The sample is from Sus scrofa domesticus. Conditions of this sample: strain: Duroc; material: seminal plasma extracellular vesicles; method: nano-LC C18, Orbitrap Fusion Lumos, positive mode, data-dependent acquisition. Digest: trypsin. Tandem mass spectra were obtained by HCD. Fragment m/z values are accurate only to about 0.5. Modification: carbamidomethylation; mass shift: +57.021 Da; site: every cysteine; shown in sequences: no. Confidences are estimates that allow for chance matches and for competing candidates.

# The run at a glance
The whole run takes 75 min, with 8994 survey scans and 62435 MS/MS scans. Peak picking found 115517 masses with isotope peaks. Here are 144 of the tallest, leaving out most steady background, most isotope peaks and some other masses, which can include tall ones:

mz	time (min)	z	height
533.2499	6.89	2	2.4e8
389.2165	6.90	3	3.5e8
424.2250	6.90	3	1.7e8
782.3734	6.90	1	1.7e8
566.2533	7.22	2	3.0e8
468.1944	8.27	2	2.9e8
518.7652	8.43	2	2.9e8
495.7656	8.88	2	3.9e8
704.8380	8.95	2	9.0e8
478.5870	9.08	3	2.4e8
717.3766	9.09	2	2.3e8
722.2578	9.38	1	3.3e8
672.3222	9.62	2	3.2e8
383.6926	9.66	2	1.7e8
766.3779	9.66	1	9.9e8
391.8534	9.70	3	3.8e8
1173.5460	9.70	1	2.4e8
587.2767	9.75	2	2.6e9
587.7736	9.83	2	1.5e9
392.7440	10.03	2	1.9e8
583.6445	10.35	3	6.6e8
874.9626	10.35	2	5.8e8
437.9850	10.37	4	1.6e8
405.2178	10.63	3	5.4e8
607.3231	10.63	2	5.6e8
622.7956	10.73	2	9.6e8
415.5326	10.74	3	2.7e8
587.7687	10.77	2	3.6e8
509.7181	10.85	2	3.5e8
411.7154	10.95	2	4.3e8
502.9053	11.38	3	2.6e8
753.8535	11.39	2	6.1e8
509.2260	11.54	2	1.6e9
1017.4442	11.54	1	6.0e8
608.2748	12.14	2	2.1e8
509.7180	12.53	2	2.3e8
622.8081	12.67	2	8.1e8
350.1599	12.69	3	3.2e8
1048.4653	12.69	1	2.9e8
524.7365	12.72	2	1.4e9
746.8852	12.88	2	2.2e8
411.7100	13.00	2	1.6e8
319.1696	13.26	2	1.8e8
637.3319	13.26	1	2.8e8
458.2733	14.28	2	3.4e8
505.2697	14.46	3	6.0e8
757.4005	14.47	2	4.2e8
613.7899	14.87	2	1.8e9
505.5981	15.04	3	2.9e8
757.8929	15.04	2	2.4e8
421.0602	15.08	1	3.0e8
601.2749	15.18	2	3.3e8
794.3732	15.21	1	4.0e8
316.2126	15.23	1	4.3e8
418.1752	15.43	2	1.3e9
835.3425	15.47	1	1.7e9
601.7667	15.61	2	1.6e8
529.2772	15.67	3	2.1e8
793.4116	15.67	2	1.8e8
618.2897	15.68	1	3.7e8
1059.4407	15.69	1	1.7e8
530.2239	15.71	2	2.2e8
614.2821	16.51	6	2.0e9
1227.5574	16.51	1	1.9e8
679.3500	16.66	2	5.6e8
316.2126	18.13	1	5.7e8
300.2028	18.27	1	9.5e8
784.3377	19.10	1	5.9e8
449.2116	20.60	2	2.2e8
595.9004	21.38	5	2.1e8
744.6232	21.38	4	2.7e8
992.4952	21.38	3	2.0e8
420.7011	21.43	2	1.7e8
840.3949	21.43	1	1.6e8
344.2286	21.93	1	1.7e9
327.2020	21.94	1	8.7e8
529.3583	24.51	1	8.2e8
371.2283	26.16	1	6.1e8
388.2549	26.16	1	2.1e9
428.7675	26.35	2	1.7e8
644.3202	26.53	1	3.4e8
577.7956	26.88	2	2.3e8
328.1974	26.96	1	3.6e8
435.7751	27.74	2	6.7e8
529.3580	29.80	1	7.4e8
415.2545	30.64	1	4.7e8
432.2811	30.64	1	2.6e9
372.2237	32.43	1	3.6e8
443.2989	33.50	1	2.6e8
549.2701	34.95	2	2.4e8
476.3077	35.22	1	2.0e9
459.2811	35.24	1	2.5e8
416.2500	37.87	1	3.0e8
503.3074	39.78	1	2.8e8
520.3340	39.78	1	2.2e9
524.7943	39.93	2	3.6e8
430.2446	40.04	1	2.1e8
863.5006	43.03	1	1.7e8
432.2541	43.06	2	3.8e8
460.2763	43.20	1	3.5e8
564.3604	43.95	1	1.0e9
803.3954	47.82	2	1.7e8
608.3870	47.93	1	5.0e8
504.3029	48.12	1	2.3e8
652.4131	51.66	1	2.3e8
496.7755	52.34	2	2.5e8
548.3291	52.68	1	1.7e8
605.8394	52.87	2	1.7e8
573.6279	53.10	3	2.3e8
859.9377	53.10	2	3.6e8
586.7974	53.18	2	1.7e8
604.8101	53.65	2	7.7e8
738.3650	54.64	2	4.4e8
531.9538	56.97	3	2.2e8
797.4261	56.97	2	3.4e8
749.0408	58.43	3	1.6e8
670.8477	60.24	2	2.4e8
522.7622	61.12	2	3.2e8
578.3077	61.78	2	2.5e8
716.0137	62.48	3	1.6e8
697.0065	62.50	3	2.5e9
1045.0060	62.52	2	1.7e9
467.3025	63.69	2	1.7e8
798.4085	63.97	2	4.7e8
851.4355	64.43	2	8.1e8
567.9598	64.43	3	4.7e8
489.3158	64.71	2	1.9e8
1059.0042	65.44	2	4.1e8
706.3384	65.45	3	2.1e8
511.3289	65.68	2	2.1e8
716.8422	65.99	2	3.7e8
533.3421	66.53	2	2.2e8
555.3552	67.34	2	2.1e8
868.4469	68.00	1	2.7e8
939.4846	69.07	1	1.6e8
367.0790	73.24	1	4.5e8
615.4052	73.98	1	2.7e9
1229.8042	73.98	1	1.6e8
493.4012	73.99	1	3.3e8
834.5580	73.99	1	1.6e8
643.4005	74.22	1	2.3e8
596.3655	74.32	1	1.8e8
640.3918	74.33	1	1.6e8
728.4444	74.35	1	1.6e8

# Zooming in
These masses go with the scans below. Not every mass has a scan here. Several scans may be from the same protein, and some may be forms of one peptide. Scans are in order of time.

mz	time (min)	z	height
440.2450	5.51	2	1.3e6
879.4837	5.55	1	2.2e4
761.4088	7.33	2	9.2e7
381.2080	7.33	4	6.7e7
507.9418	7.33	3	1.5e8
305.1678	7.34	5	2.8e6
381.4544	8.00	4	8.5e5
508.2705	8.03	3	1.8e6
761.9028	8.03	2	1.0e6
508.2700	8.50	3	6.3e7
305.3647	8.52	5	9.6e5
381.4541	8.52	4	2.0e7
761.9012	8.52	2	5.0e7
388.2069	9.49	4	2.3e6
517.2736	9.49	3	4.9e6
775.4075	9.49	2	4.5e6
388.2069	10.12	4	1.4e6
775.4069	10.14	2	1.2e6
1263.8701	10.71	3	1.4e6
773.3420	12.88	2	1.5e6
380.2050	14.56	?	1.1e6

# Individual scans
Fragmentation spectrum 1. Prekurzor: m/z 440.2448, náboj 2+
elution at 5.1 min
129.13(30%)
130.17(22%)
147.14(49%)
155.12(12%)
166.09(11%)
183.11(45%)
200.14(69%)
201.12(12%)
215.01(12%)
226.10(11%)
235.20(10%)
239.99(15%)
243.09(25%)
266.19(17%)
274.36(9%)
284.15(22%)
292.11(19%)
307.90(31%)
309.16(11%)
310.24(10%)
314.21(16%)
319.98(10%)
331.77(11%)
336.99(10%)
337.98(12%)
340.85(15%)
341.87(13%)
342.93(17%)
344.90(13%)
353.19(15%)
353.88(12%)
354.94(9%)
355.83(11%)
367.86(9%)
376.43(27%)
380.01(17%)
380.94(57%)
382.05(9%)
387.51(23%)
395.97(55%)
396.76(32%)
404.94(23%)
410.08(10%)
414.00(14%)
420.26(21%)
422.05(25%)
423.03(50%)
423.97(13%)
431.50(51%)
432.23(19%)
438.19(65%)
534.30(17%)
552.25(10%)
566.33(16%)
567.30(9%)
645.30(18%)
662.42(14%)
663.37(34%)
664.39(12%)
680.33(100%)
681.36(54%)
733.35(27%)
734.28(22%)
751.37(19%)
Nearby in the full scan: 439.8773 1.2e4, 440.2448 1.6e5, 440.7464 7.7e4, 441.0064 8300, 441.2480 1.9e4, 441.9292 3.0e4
Match: AQNKGPHK
Conf.: very high, 99%
Source protein: Carbohydrate-binding protein AQN-1 (P26322)
Ion assignments: y1 +K = 147.14; y2 +H = 284.15; y4 +GP = 438.19; y5 +K = 566.33; y6 +N = 680.33; y6^2 = 340.85; y7^2 +Q = 404.94; b2 +AQ = 200.14; b3 +N = 314.21; b7 = 733.35; y1-H2O = 129.13; b2-NH3 = 183.11; parent-H2O^2 = 431.50; y6 isotope = 681.36

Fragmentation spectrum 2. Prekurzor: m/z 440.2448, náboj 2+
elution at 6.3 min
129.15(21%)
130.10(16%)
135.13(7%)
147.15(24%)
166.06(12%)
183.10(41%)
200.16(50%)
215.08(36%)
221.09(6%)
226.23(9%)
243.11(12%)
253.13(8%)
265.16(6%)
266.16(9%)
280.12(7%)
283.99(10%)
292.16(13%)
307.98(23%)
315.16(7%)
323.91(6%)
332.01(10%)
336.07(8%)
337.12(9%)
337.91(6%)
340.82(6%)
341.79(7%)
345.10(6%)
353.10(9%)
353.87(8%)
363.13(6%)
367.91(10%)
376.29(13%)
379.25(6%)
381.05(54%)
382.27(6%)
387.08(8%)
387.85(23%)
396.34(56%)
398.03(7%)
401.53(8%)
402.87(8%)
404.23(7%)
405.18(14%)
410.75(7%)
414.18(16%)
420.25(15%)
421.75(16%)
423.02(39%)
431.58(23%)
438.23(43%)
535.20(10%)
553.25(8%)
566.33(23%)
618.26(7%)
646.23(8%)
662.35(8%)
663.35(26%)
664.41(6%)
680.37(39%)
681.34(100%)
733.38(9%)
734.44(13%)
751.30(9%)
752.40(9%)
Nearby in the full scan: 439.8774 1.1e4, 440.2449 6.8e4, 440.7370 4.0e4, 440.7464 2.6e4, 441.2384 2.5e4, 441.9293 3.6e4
The same precursor as scan 1. Shared peaks include that scan's b2, b7, y1, y4, y5, y6 and y6^2.
Match: AQNKGPHK
Conf.: very high, 99%
Source protein: Carbohydrate-binding protein AQN-1 (P26322)
Ion assignments: y1 +K = 147.15; y3 +PH = 381.05; y4 +G = 438.23; y5 +K = 566.33; y6 +N = 680.37; y6^2 = 340.82; b2 +AQ = 200.16; b7 = 733.38; y1-H2O = 129.15; y2-H2O = 266.16; y3-H2O = 363.13; y6-NH3 = 663.35; b2-NH3 = 183.10; y6-NH3 isotope = 664.41

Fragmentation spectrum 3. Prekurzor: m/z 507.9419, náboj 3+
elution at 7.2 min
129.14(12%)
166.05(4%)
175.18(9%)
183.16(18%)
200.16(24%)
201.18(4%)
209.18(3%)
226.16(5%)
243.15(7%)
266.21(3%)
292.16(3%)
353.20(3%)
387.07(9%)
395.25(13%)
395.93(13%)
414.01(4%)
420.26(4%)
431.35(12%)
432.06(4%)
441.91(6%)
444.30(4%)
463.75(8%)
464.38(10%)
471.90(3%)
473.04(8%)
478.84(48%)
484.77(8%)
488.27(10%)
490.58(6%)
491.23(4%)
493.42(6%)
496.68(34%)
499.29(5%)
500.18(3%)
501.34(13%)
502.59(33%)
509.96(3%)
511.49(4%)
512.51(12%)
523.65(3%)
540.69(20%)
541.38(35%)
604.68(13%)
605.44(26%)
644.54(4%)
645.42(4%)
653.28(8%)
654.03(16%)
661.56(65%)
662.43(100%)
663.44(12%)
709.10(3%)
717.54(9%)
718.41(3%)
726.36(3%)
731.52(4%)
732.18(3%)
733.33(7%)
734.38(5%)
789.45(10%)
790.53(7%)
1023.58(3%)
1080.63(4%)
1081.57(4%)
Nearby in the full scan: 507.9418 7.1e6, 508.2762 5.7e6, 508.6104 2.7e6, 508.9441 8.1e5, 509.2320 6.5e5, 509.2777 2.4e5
Compared with scan 1, this peptide measures about 642.33 Da heavier. The peaks in common include that scan's b2 and b7. Shifted by that mass: scan 1's y1 to 789.45 (y7 here), y4 to 1080.63 (y10 here).
Match: AQNKGPHKCGGVLR
Conf.: very high, 99%
Source protein: Carbohydrate-binding protein AQN-1 (P26322)
Ion assignments: y1 +R = 175.18; y4 +GVL = 444.30; y5 +G = 501.34; y7 +KC = 789.45; y7^2 = 395.25; y8^2 +H = 463.75; y9 +P = 1023.58; y9^2 = 512.51; y10 +G = 1080.63; y10^2 = 540.69; y11^2 +K = 604.68; b2 +AQ = 200.16; b5 +NKG = 499.29; b7 +PH = 733.33; b8^2 +K = 431.35; b9^2 +C = 511.49; b2-NH3 = 183.16; y6 or y12^2 = 661.56; y10 isotope = 1081.57

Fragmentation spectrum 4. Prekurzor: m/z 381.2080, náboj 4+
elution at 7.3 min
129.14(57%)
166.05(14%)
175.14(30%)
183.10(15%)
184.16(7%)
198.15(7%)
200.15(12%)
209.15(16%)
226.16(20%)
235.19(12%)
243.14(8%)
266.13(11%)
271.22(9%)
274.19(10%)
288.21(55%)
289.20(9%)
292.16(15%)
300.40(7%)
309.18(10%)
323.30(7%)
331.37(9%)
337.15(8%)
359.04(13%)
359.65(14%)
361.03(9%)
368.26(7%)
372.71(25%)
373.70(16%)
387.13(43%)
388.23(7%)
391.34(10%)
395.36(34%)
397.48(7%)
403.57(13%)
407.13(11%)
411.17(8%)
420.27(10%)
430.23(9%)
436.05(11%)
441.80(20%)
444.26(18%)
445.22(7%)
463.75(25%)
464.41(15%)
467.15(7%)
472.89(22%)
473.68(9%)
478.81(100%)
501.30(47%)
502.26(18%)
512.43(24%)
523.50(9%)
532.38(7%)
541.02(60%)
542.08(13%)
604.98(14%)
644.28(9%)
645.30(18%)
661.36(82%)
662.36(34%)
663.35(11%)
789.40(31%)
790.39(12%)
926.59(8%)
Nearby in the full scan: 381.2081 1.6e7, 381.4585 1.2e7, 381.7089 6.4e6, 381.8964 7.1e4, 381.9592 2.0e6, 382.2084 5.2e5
The same neutral mass as scan 3, in a different charge state and at about the same time. Shared peaks include scan 3's y4, y5, y7, y7^2, y8^2, y9^2, y10^2 and y11^2.
Match: AQNKGPHKCGGVLR
Conf.: very high, 99%
Source protein: Carbohydrate-binding protein AQN-1 (P26322)
Ion assignments: y1 +R = 175.14; y2 +L = 288.21; y3 +V = 387.13; y4 +G = 444.26; y5 +G = 501.30; y6 +C = 661.36; y6^2 = 331.37; y7 +K = 789.40; y7^2 = 395.36; y8 +H = 926.59; y8^2 = 463.75; y9^2 +P = 512.43; y10^2 +G = 541.02; y11^2 +K = 604.98; b2 +AQ = 200.15; y6-NH3 = 644.28; b2-NH3 = 183.10; y3 isotope = 388.23; y4 isotope = 445.22; y5 isotope = 502.26; y6 isotope = 662.36; y7 isotope = 790.39

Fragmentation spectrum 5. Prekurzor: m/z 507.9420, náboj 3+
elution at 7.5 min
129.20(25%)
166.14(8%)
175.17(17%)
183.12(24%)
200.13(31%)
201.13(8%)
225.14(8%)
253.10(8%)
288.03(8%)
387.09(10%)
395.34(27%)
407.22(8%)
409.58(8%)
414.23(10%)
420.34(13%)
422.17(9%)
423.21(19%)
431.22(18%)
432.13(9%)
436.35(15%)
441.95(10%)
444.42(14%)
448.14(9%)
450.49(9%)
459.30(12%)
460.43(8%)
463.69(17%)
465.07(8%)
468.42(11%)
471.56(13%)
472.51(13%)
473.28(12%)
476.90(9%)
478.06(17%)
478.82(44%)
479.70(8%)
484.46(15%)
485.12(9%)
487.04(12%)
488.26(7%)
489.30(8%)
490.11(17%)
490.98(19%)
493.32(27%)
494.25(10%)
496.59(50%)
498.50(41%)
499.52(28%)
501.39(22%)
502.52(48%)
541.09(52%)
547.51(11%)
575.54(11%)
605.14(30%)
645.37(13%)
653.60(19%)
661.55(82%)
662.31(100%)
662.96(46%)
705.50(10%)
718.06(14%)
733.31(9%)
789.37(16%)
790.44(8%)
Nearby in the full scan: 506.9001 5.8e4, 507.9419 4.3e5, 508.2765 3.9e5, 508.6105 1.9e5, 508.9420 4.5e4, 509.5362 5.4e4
The same precursor as scan 3 and at about the same time. Recurring here: scan 3's b8^2, y1, y4, y5, y7, y7^2, y10^2 and y11^2.
Match: AQNKGPHKCGGVLR
Conf.: very high, 99%
Source protein: Carbohydrate-binding protein AQN-1 (P26322)
Ion assignments: y1 +R = 175.17; y4 +GVL = 444.42; y5 +G = 501.39; y6 +C = 661.55; y7 +K = 789.37; y7^2 = 395.34; y10^2 +GPH = 541.09; y11^2 +K = 605.14; y12^2 +N = 662.31; b2 +AQ = 200.13; b7 = 733.31; b8^2 +K = 431.22; b2-NH3 = 183.12; y7 isotope = 790.44

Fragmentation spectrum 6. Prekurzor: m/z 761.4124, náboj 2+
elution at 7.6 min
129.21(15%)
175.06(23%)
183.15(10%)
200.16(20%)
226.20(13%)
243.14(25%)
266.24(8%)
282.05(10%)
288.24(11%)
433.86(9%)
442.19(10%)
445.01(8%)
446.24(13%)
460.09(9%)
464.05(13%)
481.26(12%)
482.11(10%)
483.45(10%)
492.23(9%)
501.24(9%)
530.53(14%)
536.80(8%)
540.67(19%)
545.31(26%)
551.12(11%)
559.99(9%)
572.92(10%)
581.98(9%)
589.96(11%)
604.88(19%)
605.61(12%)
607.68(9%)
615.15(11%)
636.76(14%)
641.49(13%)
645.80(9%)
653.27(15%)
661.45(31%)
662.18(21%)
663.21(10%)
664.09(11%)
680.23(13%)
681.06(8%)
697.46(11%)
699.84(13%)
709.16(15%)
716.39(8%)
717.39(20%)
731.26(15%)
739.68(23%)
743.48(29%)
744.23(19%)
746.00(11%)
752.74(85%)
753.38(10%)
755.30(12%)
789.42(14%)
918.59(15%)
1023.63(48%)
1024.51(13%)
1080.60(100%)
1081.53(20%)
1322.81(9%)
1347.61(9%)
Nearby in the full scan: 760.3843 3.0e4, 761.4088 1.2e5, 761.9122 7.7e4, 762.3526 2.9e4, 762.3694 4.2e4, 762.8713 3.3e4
Same neutral mass as scan 5, at another charge and at about the same time. Shared peaks include that scan's b2, y1, y5, y6, y7, y11^2 and y12^2.
Match: AQNKGPHKCGGVLR
Conf.: very high, 99%
Source protein: Carbohydrate-binding protein AQN-1 (P26322)
Ion assignments: y1 +R = 175.06; y2 +L = 288.24; y5 +GGV = 501.24; y6 +C = 661.45; y7 +K = 789.42; y8^2 +H = 464.05; y9 +P = 1023.63; y10 +G = 1080.60; y11^2 +K = 604.88; y12 +N = 1322.81; y12^2 = 662.18; b2 +AQ = 200.16; b4 +NK = 442.19; b13 = 1347.61; b2-NH3 = 183.15; b5-H2O = 481.26; b7-NH3 = 716.39; parent-H2O^2 = 752.74; y9 isotope = 1024.51; y10 isotope = 1081.53

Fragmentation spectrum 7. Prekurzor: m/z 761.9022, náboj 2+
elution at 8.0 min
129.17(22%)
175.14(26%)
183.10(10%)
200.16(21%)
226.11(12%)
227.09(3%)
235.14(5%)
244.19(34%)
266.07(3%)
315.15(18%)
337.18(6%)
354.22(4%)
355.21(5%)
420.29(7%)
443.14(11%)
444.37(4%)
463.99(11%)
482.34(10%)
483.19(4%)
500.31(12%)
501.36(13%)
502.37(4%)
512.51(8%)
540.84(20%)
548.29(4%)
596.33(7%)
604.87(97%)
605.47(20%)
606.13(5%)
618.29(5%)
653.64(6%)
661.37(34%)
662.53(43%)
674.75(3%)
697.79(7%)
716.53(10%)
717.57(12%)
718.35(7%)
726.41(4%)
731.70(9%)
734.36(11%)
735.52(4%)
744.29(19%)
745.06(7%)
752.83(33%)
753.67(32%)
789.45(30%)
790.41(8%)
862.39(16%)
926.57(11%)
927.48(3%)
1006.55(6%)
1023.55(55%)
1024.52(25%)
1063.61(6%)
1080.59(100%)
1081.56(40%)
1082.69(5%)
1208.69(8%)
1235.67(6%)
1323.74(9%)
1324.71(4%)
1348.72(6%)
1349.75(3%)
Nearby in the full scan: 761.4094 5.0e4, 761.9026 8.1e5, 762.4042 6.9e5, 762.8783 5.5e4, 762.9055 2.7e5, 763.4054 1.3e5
Compared with scan 6, this peptide measures about 0.98 Da heavier. Shared peaks include scan 6's y5, y6, y7, y8^2, y9, y10, y11^2 and y12^2.
Match: AQN[Deamidated]KGPHKCGGVLR
Conf.: very high, 99%
Source protein: Carbohydrate-binding protein AQN-1 (P26322)
Ion assignments: y1 +R = 175.14; y5 = 501.36; y6 +C = 661.37; y7 +K = 789.45; y8 +H = 926.57; y8^2 = 463.99; y9 +P = 1023.55; y9^2 = 512.51; y10 +G = 1080.59; y10^2 = 540.84; y11 +K = 1208.69; y11^2 = 604.87; y12 +N[Deamidated] = 1323.74; y12^2 = 662.53; y13^2 +Q = 726.41; b2 +AQ = 200.16; b3 +N[Deamidated] = 315.15; b4 +K = 443.14; b5 +G = 500.31; b7 +PH = 734.36; b8 +K = 862.39; b12 = 1235.67; b12^2 = 618.29; b13 +L = 1348.72; y9-NH3 = 1006.55; y10-NH3 = 1063.61; b2-NH3 = 183.10; b5-H2O = 482.34; parent-H2O^2 = 752.83; y5 isotope = 502.37; b7 isotope = 735.52; y7 isotope = 790.41; y8 isotope = 927.48; y9 isotope = 1024.52; y10 isotope = 1081.56; y12 isotope = 1324.71; b13 isotope = 1349.75

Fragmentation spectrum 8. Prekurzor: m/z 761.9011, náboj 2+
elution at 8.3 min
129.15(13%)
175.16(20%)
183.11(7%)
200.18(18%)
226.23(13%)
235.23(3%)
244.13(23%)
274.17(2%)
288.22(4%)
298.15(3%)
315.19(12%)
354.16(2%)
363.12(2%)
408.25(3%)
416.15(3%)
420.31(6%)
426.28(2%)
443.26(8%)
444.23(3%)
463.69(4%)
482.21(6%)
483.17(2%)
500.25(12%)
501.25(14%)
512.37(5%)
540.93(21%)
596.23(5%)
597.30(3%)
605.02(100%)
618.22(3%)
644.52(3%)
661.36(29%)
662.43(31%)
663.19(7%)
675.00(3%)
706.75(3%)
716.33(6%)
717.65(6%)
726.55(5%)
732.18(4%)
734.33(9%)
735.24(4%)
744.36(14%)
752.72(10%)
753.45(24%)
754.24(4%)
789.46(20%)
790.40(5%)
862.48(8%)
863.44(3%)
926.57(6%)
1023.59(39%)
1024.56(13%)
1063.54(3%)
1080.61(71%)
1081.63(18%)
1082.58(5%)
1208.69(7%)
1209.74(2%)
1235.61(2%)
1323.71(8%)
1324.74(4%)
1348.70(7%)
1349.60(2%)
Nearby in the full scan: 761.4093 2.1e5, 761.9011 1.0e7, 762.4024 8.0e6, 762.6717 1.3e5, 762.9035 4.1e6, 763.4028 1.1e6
The same precursor as scan 7 and at about the same time. Recurring here: scan 7's y9^2, y10, y10^2, y11, y11^2, y12, y12^2 and y13^2.
Match: AQN[Deamidated]KGPHKCGGVLR
Conf.: very high, 99%
Source protein: Carbohydrate-binding protein AQN-1 (P26322)
Ion assignments: y1 +R = 175.16; y2 +L = 288.22; y5 +GGV = 501.25; y6 +C = 661.36; y7 +K = 789.46; y8 +H = 926.57; y8^2 = 463.69; y9 +P = 1023.59; y9^2 = 512.37; y10 +G = 1080.61; y10^2 = 540.93; y11 +K = 1208.69; y11^2 = 605.02; y12 +N[Deamidated] = 1323.71; y12^2 = 662.43; y13^2 +Q = 726.55; b2 +AQ = 200.18; b3 +N[Deamidated] = 315.19; b4 +K = 443.26; b5 +G = 500.25; b6 +P = 597.30; b7 +H = 734.33; b8 +K = 862.48; b12 = 1235.61; b13 +L = 1348.70; y10-NH3 = 1063.54; b2-NH3 = 183.11; b3-NH3 = 298.15; b5-H2O = 482.21; b7-H2O = 716.33; parent-H2O^2 = 752.72; b7 isotope = 735.24; y7 isotope = 790.40; b8 isotope = 863.44; y9 isotope = 1024.56; y10 isotope = 1081.63; y11 isotope = 1209.74; y12 isotope = 1324.74; b13 isotope = 1349.60

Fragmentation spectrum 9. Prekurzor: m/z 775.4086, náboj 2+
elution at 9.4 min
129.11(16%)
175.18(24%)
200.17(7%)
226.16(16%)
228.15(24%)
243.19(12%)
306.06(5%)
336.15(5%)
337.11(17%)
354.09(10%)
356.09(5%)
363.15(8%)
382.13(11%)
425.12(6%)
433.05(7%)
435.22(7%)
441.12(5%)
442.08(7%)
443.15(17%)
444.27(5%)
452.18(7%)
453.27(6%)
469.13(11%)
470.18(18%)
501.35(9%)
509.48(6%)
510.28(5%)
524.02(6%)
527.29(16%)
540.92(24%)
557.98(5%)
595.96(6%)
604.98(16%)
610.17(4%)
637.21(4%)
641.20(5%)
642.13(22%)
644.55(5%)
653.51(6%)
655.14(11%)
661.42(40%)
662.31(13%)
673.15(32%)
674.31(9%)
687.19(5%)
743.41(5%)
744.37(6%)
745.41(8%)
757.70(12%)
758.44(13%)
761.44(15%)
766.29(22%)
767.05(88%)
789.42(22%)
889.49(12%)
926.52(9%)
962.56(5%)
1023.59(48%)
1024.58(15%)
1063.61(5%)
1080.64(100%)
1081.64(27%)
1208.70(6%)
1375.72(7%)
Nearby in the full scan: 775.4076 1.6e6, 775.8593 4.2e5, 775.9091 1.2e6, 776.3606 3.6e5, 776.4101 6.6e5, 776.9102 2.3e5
Against scan 6, this peptide measures about 27.99 Da heavier. Recurring here: scan 6's y1, y5, y6, y7, y9, y10 and y11^2. Shifted by that mass: scan 6's b2 to 228.15, b4 to 470.18, b13 to 1375.72.
Match: [Formyl]-AQNKGPHKCGGVLR
Conf.: high, 90%
Source protein: Carbohydrate-binding protein AQN-1 (P26322)
Ion assignments: y1 +R = 175.18; y5 = 501.35; y6 +C = 661.42; y7 +K = 789.42; y8 +H = 926.52; y9 +P = 1023.59; y10 +G = 1080.64; y10^2 = 540.92; y11 +K = 1208.70; y11^2 = 604.98; b2 +[Formyl]-AQ = 228.15; b4 +NK = 470.18; b5 +G = 527.29; b7 +PH = 761.44; b8 +K = 889.49; b13 = 1375.72; y10-NH3 = 1063.61; b4-H2O = 452.18; b7-H2O = 743.41; b7-NH3 = 744.37; a2 = 200.17; parent-H2O^2 = 766.29; y6 isotope = 662.31; y9 isotope = 1024.58; y10 isotope = 1081.64

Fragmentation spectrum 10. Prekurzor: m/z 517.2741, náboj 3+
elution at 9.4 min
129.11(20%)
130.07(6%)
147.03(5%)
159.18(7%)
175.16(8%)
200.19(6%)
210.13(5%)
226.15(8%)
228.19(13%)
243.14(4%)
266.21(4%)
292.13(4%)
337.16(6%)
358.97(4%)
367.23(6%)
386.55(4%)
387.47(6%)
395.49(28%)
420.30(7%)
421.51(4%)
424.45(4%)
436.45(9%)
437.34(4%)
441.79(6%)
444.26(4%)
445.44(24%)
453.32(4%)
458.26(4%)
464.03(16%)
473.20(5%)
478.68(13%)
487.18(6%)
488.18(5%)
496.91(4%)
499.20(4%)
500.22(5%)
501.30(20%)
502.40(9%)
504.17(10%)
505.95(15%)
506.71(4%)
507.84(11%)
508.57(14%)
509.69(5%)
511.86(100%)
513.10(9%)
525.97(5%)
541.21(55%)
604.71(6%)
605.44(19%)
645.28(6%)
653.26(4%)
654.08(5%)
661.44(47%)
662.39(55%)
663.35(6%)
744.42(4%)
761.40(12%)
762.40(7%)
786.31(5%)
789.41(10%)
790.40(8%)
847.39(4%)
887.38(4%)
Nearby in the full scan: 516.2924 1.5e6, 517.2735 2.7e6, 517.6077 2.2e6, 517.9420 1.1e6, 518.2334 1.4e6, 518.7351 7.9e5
Same neutral mass as scan 9, at another charge and at about the same time. Shared peaks include that scan's b2, b7, y1, y5, y6, y7 and y10^2.
Match: [Formyl]-AQNKGPHKCGGVLR
Conf.: high, 85%
Source protein: Carbohydrate-binding protein AQN-1 (P26322)
Ion assignments: y1 +R = 175.16; y4 +GVL = 444.26; y5 +G = 501.30; y6 +C = 661.44; y7 +K = 789.41; y7^2 = 395.49; y8^2 +H = 464.03; y10^2 +GP = 541.21; b2 +[Formyl]-AQ = 228.19; b7 = 761.40; b8^2 +K = 445.44; b2-H2O = 210.13; b8-H2O^2 = 436.45; a2 = 200.19; b7 isotope = 762.40

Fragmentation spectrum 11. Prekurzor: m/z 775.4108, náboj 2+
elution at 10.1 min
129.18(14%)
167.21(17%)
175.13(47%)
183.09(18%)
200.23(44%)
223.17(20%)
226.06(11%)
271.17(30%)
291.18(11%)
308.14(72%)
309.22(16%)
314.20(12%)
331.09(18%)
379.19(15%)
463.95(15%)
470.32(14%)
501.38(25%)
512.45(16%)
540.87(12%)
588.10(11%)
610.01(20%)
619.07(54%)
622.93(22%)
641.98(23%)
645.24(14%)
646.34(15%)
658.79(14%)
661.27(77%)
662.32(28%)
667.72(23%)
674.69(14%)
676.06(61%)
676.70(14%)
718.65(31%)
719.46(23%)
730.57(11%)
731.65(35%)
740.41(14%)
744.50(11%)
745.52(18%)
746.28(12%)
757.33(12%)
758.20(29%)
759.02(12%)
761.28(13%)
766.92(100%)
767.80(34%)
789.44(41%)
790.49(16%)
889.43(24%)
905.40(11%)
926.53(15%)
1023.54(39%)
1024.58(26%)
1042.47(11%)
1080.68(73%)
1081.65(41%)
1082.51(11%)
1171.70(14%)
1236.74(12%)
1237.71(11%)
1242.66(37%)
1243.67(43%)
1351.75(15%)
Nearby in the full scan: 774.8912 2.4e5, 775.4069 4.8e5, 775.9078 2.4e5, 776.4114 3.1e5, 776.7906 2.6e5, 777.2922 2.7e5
Same precursor as scan 9. A modification may sit on another residue here, which would move the fragments between the two sites. The peaks in common include that scan's y1, y5, y6, y7, y8, y9, y10 and y10^2.
Match: AQNK[Formyl]GPHKCGGVLR
Conf.: high, 90%
Source protein: Carbohydrate-binding protein AQN-1 (P26322)
Ion assignments: y1 +R = 175.13; y5 = 501.38; y6 +C = 661.27; y7 +K = 789.44; y8 +H = 926.53; y8^2 = 463.95; y9 +P = 1023.54; y9^2 = 512.45; y10 +G = 1080.68; y10^2 = 540.87; y11 +K[Formyl] = 1236.74; y11^2 = 619.07; y12^2 +N = 676.06; b2 +AQ = 200.23; b3 +N = 314.20; b4 +K[Formyl] = 470.32; b7 +GPH = 761.28; b8 +K = 889.43; y2-NH3 = 271.17; b2-NH3 = 183.09; y6 isotope = 662.32; y7 isotope = 790.49; y9 isotope = 1024.58; y10 isotope = 1081.65; y11 isotope = 1237.71

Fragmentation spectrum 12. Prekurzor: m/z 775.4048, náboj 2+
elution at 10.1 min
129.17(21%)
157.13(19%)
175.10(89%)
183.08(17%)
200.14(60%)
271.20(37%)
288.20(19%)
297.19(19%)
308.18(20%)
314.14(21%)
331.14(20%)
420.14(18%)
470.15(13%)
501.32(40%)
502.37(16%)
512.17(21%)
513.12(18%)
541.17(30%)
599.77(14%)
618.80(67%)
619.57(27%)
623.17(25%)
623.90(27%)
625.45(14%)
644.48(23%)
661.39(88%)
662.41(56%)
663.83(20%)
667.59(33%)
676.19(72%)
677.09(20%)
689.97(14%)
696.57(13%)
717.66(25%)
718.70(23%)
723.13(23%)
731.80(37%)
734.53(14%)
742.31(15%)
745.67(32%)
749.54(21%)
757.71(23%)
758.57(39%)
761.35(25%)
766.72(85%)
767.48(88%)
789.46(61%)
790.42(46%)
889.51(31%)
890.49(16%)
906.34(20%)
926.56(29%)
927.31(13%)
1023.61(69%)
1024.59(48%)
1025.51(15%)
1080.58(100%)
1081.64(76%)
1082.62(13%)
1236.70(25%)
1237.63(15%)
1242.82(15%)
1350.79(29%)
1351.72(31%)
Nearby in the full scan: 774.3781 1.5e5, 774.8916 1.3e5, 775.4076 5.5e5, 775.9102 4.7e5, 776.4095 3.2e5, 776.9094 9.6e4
The same neutral mass as scan 10, at another charge. A modification may sit on another residue here, which would move the fragments between the two sites. Shared peaks include that scan's b7, y1, y5, y6 and y7.
Match: AQNK[Formyl]GPHKCGGVLR
Conf.: high, 90%
Source protein: Carbohydrate-binding protein AQN-1 (P26322)
Ion assignments: y1 +R = 175.10; y2 +L = 288.20; y5 +GGV = 501.32; y6 +C = 661.39; y7 +K = 789.46; y8 +H = 926.56; y9 +P = 1023.61; y10 +G = 1080.58; y11 +K[Formyl] = 1236.70; y11^2 = 618.80; y12 +N = 1350.79; y12^2 = 676.19; b2 +AQ = 200.14; b3 +N = 314.14; b4 +K[Formyl] = 470.15; b7 +GPH = 761.35; b8 +K = 889.51; y1-H2O = 157.13; y2-NH3 = 271.20; b2-NH3 = 183.08; b3-NH3 = 297.19; parent-H2O^2 = 766.72; y5 isotope = 502.37; b8 isotope = 890.49; y9 isotope = 1024.59; y10 isotope = 1081.64; y11 isotope = 1237.63

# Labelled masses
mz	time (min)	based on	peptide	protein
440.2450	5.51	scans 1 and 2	AQNKGPHK	Carbohydrate-binding protein AQN-1 (P26322)
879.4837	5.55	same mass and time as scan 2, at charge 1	AQNKGPHK	Carbohydrate-binding protein AQN-1 (P26322)
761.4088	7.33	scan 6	AQNKGPHKCGGVLR	Carbohydrate-binding protein AQN-1 (P26322)
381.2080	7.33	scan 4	AQNKGPHKCGGVLR	Carbohydrate-binding protein AQN-1 (P26322)
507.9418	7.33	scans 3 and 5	AQNKGPHKCGGVLR	Carbohydrate-binding protein AQN-1 (P26322)
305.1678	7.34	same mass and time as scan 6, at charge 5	AQNKGPHKCGGVLR	Carbohydrate-binding protein AQN-1 (P26322)
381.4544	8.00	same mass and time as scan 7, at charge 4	AQN[Deamidated]KGPHKCGGVLR	Carbohydrate-binding protein AQN-1 (P26322)
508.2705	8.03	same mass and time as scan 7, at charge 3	AQN[Deamidated]KGPHKCGGVLR	Carbohydrate-binding protein AQN-1 (P26322)
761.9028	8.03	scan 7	AQN[Deamidated]KGPHKCGGVLR	Carbohydrate-binding protein AQN-1 (P26322)
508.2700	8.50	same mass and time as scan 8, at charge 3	AQN[Deamidated]KGPHKCGGVLR	Carbohydrate-binding protein AQN-1 (P26322)
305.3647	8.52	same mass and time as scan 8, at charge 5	AQN[Deamidated]KGPHKCGGVLR	Carbohydrate-binding protein AQN-1 (P26322)
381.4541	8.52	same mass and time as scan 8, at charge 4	AQN[Deamidated]KGPHKCGGVLR	Carbohydrate-binding protein AQN-1 (P26322)
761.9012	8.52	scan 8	AQN[Deamidated]KGPHKCGGVLR	Carbohydrate-binding protein AQN-1 (P26322)
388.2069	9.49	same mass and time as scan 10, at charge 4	[Formyl]-AQNKGPHKCGGVLR	Carbohydrate-binding protein AQN-1 (P26322)
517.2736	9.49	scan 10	[Formyl]-AQNKGPHKCGGVLR	Carbohydrate-binding protein AQN-1 (P26322)
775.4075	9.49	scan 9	[Formyl]-AQNKGPHKCGGVLR	Carbohydrate-binding protein AQN-1 (P26322)
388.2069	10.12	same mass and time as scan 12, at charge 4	AQNK[Formyl]GPHKCGGVLR	Carbohydrate-binding protein AQN-1 (P26322)
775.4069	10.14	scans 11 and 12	AQNK[Formyl]GPHKCGGVLR	Carbohydrate-binding protein AQN-1 (P26322)
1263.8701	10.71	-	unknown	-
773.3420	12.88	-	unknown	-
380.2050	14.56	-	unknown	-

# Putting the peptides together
- Scans 1, 2, 3, 4, 5, 6, 7, 8, 9, 10, 11 and 12: 2 peptides of Carbohydrate-binding protein AQN-1 (P26322). These scans cover residues 1-14 of its 111 residues.